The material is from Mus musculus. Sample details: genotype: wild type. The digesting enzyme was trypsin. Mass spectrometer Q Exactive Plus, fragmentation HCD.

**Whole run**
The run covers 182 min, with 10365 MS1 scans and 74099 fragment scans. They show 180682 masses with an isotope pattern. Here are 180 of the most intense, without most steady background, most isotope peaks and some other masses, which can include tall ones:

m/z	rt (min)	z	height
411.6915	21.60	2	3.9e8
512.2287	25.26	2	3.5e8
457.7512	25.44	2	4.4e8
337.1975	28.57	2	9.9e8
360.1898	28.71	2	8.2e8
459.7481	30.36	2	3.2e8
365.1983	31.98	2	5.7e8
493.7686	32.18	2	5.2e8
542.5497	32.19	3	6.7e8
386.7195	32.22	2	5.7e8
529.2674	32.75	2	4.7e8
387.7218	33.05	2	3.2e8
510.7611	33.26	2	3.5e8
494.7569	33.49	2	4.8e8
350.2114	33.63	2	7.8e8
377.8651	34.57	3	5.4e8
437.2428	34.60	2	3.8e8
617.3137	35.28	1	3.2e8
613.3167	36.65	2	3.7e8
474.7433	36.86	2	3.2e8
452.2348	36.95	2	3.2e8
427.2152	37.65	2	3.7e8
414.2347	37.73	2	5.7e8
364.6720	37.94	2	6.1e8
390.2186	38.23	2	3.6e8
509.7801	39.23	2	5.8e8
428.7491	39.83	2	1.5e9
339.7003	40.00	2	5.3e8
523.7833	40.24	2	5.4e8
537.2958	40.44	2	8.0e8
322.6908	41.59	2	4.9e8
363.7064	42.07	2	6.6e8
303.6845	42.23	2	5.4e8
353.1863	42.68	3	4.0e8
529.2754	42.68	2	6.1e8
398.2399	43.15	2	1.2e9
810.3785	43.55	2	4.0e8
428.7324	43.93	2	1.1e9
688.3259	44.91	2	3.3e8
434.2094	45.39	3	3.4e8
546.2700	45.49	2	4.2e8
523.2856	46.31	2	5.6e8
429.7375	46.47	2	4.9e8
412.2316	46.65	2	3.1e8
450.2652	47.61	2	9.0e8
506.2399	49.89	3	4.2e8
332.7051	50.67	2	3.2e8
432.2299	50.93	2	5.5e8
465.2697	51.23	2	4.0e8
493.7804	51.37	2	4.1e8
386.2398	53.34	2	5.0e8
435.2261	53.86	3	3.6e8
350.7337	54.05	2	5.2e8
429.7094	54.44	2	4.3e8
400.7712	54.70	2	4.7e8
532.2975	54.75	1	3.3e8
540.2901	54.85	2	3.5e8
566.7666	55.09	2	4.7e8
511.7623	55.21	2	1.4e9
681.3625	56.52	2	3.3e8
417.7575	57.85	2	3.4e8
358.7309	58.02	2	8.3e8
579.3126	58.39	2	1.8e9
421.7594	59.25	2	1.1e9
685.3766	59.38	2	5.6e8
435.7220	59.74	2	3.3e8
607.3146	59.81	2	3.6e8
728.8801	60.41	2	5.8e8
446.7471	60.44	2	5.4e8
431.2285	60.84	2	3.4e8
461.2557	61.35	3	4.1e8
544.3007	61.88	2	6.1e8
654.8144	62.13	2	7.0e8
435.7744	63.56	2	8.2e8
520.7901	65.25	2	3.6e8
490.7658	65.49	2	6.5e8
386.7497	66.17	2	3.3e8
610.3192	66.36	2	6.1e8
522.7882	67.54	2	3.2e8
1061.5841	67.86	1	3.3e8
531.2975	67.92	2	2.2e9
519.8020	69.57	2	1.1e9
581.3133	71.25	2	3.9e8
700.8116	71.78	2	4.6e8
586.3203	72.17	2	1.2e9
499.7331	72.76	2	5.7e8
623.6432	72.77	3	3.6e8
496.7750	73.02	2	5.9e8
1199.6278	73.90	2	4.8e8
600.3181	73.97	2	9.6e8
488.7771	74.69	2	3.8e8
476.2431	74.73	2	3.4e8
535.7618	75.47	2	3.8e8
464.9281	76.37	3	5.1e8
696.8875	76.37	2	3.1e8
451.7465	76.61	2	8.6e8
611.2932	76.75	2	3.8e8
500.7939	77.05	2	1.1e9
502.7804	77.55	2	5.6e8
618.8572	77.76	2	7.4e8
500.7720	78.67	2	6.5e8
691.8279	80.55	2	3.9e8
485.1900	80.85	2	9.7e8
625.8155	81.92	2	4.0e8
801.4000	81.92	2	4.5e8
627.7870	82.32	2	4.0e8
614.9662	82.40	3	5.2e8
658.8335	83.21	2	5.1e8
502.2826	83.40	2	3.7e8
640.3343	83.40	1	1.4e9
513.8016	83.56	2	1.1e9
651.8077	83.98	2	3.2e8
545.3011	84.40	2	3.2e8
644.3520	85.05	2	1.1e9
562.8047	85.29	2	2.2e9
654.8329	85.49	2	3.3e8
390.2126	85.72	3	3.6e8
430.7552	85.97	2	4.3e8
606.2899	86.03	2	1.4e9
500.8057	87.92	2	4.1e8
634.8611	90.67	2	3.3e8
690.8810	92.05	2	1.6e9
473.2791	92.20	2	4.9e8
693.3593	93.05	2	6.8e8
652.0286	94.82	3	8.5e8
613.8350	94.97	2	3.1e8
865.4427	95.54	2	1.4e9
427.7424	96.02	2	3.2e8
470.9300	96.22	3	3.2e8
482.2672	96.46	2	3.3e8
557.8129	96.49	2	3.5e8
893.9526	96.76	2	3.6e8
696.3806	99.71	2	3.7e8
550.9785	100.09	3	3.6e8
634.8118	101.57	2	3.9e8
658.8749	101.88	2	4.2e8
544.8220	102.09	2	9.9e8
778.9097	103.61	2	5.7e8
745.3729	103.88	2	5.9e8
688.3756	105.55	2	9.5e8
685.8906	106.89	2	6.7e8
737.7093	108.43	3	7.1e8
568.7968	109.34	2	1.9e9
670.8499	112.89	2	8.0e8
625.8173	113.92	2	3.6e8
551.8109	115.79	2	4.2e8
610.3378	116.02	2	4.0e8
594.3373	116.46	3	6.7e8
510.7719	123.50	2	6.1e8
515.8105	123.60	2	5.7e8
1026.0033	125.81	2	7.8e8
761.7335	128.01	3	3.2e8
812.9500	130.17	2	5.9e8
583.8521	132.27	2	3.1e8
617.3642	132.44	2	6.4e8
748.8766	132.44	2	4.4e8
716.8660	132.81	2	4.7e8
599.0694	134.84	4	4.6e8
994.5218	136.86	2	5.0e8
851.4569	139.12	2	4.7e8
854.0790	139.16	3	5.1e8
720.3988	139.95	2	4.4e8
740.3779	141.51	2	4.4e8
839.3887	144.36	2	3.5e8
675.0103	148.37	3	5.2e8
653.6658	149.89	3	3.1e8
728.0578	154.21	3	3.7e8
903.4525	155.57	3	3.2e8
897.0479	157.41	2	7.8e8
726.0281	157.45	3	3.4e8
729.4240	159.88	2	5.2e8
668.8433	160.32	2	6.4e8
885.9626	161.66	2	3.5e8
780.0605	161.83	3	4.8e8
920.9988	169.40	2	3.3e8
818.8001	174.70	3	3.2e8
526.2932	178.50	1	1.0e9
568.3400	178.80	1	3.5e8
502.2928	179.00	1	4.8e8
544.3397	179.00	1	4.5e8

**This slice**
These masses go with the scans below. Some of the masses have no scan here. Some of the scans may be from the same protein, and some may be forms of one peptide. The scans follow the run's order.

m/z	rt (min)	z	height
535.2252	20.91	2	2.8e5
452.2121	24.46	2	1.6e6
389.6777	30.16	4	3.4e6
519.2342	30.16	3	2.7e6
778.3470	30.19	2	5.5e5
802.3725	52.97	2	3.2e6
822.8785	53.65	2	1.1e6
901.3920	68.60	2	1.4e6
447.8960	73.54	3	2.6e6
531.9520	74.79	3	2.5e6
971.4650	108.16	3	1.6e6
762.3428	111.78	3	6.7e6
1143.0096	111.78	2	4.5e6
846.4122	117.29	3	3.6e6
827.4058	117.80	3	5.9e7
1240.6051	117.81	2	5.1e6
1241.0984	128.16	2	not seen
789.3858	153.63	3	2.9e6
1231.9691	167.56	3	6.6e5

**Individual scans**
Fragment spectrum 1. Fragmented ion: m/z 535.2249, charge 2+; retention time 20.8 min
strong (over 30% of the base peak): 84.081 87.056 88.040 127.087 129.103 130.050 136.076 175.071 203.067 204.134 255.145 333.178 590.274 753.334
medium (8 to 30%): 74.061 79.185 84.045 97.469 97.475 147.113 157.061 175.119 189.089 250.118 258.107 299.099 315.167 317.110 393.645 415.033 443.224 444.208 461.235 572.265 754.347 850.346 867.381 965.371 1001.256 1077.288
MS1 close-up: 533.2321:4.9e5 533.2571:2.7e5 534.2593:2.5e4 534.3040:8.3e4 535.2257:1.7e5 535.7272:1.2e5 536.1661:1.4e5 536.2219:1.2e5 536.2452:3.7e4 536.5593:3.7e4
Putative peptide: DSNYEQEGK
Estimated confidence: high
Source protein: Metabotropic glutamate receptor 7 (Grm7, Q68ED2)
Ions assigned:
147.113 → y1
204.134 → y2
333.178 → y3
461.235 → y4
590.274 → y5
753.334 → y6
867.381 → y7
203.067 → b2
317.110 → b3
129.103 → y1-H2O
315.167 → y3-H2O
443.224 → y4-H2O
444.208 → y4-NH3
572.265 → y5-H2O
850.346 → y7-NH3
299.099 → b3-H2O
88.040 → a1
175.071 → a2
258.107 → int. EQ
84.045 → imm(E-H2O)
84.081 → imm(K-NH3)
87.056 → imm(N)
136.076 → imm(Y)

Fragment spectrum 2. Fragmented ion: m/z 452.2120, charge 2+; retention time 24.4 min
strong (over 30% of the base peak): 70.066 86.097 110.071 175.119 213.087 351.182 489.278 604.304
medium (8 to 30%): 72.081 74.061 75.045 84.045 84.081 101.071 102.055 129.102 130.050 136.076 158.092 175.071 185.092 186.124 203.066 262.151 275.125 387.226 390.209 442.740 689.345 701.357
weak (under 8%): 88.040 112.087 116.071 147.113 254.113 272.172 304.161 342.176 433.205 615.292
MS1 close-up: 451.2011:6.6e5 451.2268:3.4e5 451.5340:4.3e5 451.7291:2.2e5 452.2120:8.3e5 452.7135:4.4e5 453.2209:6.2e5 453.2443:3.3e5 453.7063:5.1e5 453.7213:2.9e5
Putative peptide: DSPDVTNR
Estimated confidence: high
Source protein: Spectrin beta chain, erythrocytic (Sptb, P15508)
Ions assigned:
175.119 → y1
390.209 → y3
489.278 → y4
604.304 → y5
701.357 → y6
351.182 → y6++
203.066 → b2
158.092 → y1-NH3
342.176 → y6-H2O++
88.040 → a1
175.071 → a2
185.092 → int. SP
213.087 → int. PD
70.066 → imm(P)
72.081 → imm(V)
74.061 → imm(T)
112.087 → imm(R-NH3)

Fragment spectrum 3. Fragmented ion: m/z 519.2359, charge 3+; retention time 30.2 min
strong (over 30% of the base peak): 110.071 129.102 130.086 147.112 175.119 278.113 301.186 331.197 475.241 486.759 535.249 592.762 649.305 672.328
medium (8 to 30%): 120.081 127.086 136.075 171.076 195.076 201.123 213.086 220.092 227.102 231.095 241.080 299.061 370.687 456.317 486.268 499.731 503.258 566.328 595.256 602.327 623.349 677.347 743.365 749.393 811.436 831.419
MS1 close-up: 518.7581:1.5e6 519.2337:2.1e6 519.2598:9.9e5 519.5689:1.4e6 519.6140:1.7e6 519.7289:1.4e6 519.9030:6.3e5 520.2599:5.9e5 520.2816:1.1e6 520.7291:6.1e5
Putative peptide: EEIDAHRDDYHR
Estimated confidence: high
Source protein: Spectrin beta chain, erythrocytic (Sptb, P15508)
Ions assigned:
175.119 → y1
475.241 → y3
499.731 → y7++
535.249 → y8++
592.762 → y9++
649.305 → y10++
241.080 → b2-H2O
231.095 → a2
110.071 → imm(H)
136.075 → imm(Y)

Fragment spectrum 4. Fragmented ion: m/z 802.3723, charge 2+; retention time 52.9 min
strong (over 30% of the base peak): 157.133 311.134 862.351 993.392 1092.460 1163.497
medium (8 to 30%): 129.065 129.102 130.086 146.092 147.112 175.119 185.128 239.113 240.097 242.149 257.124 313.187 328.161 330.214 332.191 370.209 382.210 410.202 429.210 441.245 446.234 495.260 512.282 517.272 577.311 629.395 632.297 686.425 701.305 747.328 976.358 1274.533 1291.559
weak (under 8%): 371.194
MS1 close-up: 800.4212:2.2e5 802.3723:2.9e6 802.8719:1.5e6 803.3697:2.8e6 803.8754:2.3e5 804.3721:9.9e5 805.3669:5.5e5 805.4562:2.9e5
Putative peptide: ALQQAVMDDDANNAK
Estimated confidence: high
Source protein: CD81 antigen (Cd81, P35762)
Ions assigned:
147.112 → y1
332.191 → y3
446.234 → y4
517.272 → y5
632.297 → y6
747.328 → y7
862.351 → y8
993.392 → y9
1092.460 → y10
1163.497 → y11
1291.559 → y12
185.128 → b2
313.187 → b3
441.245 → b4
512.282 → b5
129.102 → y1-H2O
130.086 → y1-NH3
429.210 → y4-NH3
976.358 → y9-NH3
1274.533 → y12-NH3
701.305 → y13-H2O++
495.260 → b5-NH3
157.133 → a2
242.149 → int. LQ
257.124 → int. QQ
328.161 → int. QQA
370.209 → int. LQQ

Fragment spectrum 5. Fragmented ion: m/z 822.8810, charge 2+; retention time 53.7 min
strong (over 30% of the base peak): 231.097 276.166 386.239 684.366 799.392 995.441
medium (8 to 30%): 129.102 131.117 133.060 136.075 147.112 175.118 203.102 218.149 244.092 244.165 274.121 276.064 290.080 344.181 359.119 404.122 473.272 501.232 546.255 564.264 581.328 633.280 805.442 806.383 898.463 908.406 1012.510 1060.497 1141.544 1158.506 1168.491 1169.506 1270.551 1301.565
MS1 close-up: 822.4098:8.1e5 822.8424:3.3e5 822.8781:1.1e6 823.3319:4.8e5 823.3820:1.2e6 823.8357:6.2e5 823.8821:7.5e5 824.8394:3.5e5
Putative peptide: TELC[+57.0215]ENVDPNSPAAK
Estimated confidence: high
Source protein: Metabotropic glutamate receptor 7 (Grm7, Q68ED2)
Ions assigned:
147.112 → y1
218.149 → y2
386.239 → y4
473.272 → y5
684.366 → y7
799.392 → y8
898.463 → y9
1012.510 → y10
1141.544 → y11
1301.565 → y12
231.097 → b2
344.181 → b3
129.102 → y1-H2O
203.102 → a2
244.092 → int. EN
274.121 → int. LC[+57.0215]
290.080 → int. C[+57.0215]E
404.122 → int. C[+57.0215]EN

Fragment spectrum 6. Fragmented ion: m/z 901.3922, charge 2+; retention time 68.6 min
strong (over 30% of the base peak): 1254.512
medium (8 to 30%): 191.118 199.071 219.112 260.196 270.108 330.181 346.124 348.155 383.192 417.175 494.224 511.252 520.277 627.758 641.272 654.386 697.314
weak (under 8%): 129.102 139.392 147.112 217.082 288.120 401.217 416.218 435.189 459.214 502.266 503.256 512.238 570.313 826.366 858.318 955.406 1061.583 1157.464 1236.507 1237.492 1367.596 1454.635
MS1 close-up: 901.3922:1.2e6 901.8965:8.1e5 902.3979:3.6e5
Putative peptide: FAESLPSDEEGENYSK
Estimated confidence: high
Source protein: Proenkephalin-A (Penk, P22005)
Ions assigned:
147.112 → y1
511.252 → y4
697.314 → y6
826.366 → y7
955.406 → y8
1157.464 → y10
1254.512 → y11
627.758 → y11++
1367.596 → y12
1454.635 → y13
219.112 → b2
348.155 → b3
435.189 → b4
129.102 → y1-H2O
494.224 → y4-NH3
1236.507 → y11-H2O
1237.492 → y11-NH3
417.175 → b4-H2O
191.118 → a2
199.071 → int. ES-H2O
217.082 → int. ES
270.108 → int. AES-H2O
288.120 → int. AES

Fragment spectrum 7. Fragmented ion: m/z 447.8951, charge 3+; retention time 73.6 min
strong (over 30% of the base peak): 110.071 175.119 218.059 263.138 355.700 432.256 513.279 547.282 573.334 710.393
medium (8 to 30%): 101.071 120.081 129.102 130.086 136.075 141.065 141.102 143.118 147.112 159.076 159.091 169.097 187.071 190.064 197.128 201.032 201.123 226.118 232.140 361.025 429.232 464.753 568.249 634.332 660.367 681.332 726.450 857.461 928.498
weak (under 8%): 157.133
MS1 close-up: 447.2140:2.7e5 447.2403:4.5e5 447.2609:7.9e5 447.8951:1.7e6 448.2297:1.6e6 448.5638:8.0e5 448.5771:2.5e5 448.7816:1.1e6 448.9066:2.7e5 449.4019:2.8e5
Putative peptide: GC[+57.0215]VPAFHGIVER
Estimated confidence: high
Source protein: Inositol-trisphosphate 3-kinase A (Itpka, Q8R071)
Ions assigned:
175.119 → y1
573.334 → y5
710.393 → y6
355.700 → y6++
857.461 → y7
429.232 → y7++
928.498 → y8
464.753 → y8++
513.279 → y9++
218.059 → b2
190.064 → a2
141.102 → int. PA-CO
169.097 → int. PA
197.128 → int. VP
110.071 → imm(H)
120.081 → imm(F)

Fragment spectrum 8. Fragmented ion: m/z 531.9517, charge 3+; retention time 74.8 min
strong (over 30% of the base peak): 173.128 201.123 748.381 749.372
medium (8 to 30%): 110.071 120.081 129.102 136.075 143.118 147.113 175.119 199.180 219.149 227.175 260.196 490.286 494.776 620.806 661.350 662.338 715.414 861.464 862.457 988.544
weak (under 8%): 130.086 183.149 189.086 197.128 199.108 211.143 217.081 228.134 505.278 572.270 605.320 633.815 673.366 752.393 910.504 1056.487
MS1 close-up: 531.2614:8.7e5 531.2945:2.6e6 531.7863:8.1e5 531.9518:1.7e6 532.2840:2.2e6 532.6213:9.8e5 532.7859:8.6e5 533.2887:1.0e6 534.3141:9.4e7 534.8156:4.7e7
Putative peptide: ILTPLLQQDC[+57.0215]HQK
Estimated confidence: fairly high
Source protein: CD81 antigen (Cd81, P35762)
Ions assigned:
147.113 → y1
1056.487 → y8
633.815 → y10++
227.175 → b2
129.102 → y1-H2O
130.086 → y1-NH3
199.180 → a2
110.071 → imm(H)

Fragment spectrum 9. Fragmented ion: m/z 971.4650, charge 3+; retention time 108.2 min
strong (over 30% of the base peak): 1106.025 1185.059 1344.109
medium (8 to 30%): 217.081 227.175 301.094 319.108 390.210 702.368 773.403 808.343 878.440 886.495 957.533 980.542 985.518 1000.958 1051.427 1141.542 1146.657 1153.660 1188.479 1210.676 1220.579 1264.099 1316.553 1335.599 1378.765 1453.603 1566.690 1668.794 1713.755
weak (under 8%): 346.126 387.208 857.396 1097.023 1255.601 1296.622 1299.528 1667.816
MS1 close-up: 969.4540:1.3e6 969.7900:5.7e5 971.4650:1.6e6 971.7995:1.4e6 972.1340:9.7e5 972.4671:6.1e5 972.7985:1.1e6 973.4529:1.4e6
Putative peptide: unidentified

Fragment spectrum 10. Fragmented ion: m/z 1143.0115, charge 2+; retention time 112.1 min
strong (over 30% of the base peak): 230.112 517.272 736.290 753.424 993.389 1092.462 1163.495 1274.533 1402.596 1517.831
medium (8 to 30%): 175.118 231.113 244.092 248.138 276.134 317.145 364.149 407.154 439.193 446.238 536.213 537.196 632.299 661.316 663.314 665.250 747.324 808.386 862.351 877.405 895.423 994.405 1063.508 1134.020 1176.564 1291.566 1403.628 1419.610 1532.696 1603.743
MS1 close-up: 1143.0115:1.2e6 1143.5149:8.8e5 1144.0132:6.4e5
Against scan 4, this peptide measures about 681.28 Da heavier. Shared peaks include scan 4's y5, y6, y7, y8, y9, y10, y11 and y12.
Putative peptide: QFYDQALQQAVMDDDANNAK
Estimated confidence: high
Source protein: CD81 antigen (Cd81, P35762)
Ions assigned:
446.238 → y4
517.272 → y5
632.299 → y6
747.324 → y7
862.351 → y8
993.389 → y9
1092.462 → y10
1163.495 → y11
1291.566 → y12
1419.610 → y13
1532.696 → y14
1603.743 → y15
276.134 → b2
439.193 → b3
1274.533 → y12-NH3
1402.596 → y13-NH3
536.213 → b4-H2O
537.196 → b4-NH3
665.250 → b5-NH3
736.290 → b6-NH3
248.138 → a2
244.092 → int. DQ
407.154 → int. YDQ

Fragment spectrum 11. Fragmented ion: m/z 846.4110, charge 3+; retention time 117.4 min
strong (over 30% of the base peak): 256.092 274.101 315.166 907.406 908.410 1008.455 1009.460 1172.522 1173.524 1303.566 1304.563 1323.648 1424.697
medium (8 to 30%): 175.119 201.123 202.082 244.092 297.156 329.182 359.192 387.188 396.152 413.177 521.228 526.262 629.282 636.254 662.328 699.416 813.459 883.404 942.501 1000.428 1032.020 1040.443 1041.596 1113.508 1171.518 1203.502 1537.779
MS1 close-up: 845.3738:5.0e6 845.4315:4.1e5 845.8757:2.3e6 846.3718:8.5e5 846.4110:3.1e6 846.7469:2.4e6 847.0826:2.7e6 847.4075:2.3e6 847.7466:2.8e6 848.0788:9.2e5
Putative peptide: NSLC[+57.0215]PSGGNILTPLLQQDC[+57.0215]H[+57.0215]QK
Estimated confidence: very low
Source protein: CD81 antigen (Cd81, P35762), if the peptide is right
Ions assigned:
629.282 → y4
1000.428 → y7
1113.508 → y8
1323.648 → y10
662.328 → y10++
1032.020 → y18++
202.082 → b2
315.166 → b3
297.156 → b3-H2O
413.177 → int. PSGGN
526.262 → int. PSGGNI

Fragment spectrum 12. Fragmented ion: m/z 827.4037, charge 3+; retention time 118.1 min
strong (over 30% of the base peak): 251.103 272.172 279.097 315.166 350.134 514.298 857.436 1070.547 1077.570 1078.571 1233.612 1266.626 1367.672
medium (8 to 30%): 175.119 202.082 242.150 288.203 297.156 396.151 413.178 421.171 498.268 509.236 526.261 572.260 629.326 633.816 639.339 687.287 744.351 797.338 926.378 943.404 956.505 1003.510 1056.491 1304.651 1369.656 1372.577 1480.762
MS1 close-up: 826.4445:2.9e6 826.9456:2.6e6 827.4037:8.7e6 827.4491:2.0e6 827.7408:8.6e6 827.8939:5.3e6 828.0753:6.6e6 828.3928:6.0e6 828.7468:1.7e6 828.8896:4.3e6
Putative peptide: NSLC[+57.0215]PSGGNILTPLLQQDC[+57.0215]HQK
Estimated confidence: fairly high
Source protein: CD81 antigen (Cd81, P35762)
Ions assigned:
687.287 → y5
943.404 → y7
1056.491 → y8
1266.626 → y10
633.816 → y10++
1367.672 → y11
1480.762 → y12
1003.510 → y18++
202.082 → b2
315.166 → b3
797.338 → y6-H2O
926.378 → y7-NH3
297.156 → b3-H2O
413.178 → int. PSGGN
526.261 → int. PSGGNI

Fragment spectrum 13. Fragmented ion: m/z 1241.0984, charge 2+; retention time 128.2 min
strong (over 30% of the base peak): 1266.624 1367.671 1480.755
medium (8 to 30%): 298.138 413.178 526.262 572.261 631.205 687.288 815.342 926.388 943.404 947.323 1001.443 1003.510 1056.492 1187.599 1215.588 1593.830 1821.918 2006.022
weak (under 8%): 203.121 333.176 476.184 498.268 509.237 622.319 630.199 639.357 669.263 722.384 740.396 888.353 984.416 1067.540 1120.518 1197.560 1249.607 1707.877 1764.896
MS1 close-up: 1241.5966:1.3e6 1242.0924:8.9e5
Compared with scan 12, this peptide measures about 0.99 Da heavier. Shared peaks include that scan's y5, y7, y8, y10, y11, y12 and y18++.
Putative peptide: N[+0.9840]SLC[+57.0215]PSGGNILTPLLQQDC[+57.0215]HQK
Estimated confidence: high
Source protein: CD81 antigen (Cd81, P35762)
Ions assigned:
572.261 → y4
687.288 → y5
815.342 → y6
943.404 → y7
1056.492 → y8
1266.624 → y10
1367.671 → y11
1480.755 → y12
1593.830 → y13
1707.877 → y14
1764.896 → y15
1821.918 → y16
2006.022 → y18
1003.510 → y18++
476.184 → b4
888.353 → b9
1001.443 → b10
1215.588 → b12
926.388 → y7-NH3
1249.607 → y10-NH3
298.138 → b3-H2O
984.416 → b10-NH3
1197.560 → b12-H2O
413.178 → int. PSGGN
526.262 → int. PSGGNI

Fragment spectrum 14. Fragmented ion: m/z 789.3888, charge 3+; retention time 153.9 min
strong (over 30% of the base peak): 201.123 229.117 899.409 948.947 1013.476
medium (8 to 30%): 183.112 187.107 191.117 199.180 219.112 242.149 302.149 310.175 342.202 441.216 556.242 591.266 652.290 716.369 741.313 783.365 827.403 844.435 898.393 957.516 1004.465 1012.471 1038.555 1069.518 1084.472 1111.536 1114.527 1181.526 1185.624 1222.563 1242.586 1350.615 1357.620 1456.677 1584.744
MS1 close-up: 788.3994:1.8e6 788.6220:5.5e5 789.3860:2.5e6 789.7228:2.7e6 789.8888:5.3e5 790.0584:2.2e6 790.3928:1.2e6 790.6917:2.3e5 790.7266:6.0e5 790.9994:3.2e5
Putative peptide: DLLQVSRPEFPWDNIDMYK
Estimated confidence: high
Source protein: Proenkephalin-A (Penk, P22005)
Ions assigned:
310.175 → y2
441.216 → y3
556.242 → y4
783.365 → y6
898.393 → y7
1084.472 → y8
1181.526 → y9
591.266 → y9++
899.409 → y14++
948.947 → y15++
1069.518 → y17++
229.117 → b2
342.202 → b3
1038.555 → b9
1185.624 → b10
1004.465 → y16-NH3++
201.123 → a2
187.107 → int. VS
242.149 → int. LQ
741.313 → int. PWDNID

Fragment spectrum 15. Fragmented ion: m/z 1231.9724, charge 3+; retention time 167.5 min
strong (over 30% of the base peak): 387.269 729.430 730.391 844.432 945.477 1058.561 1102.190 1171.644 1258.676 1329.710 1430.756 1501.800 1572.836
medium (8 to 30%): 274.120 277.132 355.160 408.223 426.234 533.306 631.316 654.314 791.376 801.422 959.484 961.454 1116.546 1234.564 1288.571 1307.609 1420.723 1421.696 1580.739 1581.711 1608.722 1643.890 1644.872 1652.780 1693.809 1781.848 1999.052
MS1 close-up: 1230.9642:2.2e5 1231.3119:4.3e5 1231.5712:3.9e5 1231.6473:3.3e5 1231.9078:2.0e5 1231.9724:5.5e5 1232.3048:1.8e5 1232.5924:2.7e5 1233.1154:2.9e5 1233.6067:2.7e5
Putative peptide: LC[+57.0215]PQEC[+57.0215]PHIVFQAISGPLAAATASILTNPMDVIR isolated at M+3
Estimated confidence: fairly high
Source protein: Solute carrier family 25 member 44 (Slc25a44, Q8BGF9)
Ions assigned:
387.269 → y3
730.391 → y6
844.432 → y7
945.477 → y8
1058.561 → y9
1171.644 → y10
1258.676 → y11
1329.710 → y12
1430.756 → y13
1501.800 → y14
1572.836 → y15
274.120 → b2
1234.564 → b10
1580.739 → b13
1693.809 → b14
355.160 → int. PQE
426.234 → int. LTNP

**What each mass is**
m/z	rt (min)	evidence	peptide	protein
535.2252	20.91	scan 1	DSNYEQEGK	Grm7
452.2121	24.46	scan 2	DSPDVTNR	Sptb
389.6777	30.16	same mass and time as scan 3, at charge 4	EEIDAHRDDYHR	Sptb
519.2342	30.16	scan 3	EEIDAHRDDYHR	Sptb
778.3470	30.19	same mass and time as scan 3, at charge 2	EEIDAHRDDYHR	Sptb
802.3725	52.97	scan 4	ALQQAVMDDDANNAK	Cd81
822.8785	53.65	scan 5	TELC[+57.0215]ENVDPNSPAAK	Grm7
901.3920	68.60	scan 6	FAESLPSDEEGENYSK	Penk
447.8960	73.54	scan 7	GC[+57.0215]VPAFHGIVER	Itpka
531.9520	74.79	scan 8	ILTPLLQQDC[+57.0215]HQK	Cd81
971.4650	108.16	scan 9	no label	-
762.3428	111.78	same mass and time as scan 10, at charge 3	QFYDQALQQAVMDDDANNAK	Cd81
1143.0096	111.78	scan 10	QFYDQALQQAVMDDDANNAK	Cd81
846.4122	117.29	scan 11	NSLC[+57.0215]PSGGNILTPLLQQDC[+57.0215]H[+57.0215]QK (only a guess)	Cd81, if the peptide is right
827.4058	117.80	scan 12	NSLC[+57.0215]PSGGNILTPLLQQDC[+57.0215]HQK	Cd81
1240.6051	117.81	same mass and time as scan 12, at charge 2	NSLC[+57.0215]PSGGNILTPLLQQDC[+57.0215]HQK	Cd81
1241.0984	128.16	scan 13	N[+0.9840]SLC[+57.0215]PSGGNILTPLLQQDC[+57.0215]HQK	Cd81
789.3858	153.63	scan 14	DLLQVSRPEFPWDNIDMYK	Penk
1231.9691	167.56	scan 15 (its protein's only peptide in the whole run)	LC[+57.0215]PQEC[+57.0215]PHIVFQAISGPLAAATASILTNPMDVIR isolated at M+3	Slc25a44 (rests on one peptide)

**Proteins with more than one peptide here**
- Scans 1 and 5: 2 peptides of Metabotropic glutamate receptor 7 (Grm7, Q68ED2). These scans cover residues 399-407 and 890-904 of its 915 residues.
- Scans 2 and 3: 2 peptides of Spectrin beta chain, erythrocytic (Sptb, P15508). These scans cover residues 807-814 and 1100-1111 of its 2128 residues.
- Scans 4, 8, 10, 12 and 13: 4 peptides of CD81 antigen (Cd81, P35762). These scans cover residues 125-144 and 172-193 of its 236 residues. Scan 11 may belong here too.
- Scans 6 and 14: 2 peptides of Proenkephalin-A (Penk, P22005). These scans cover residues 67-85 and 238-253 of its 268 residues.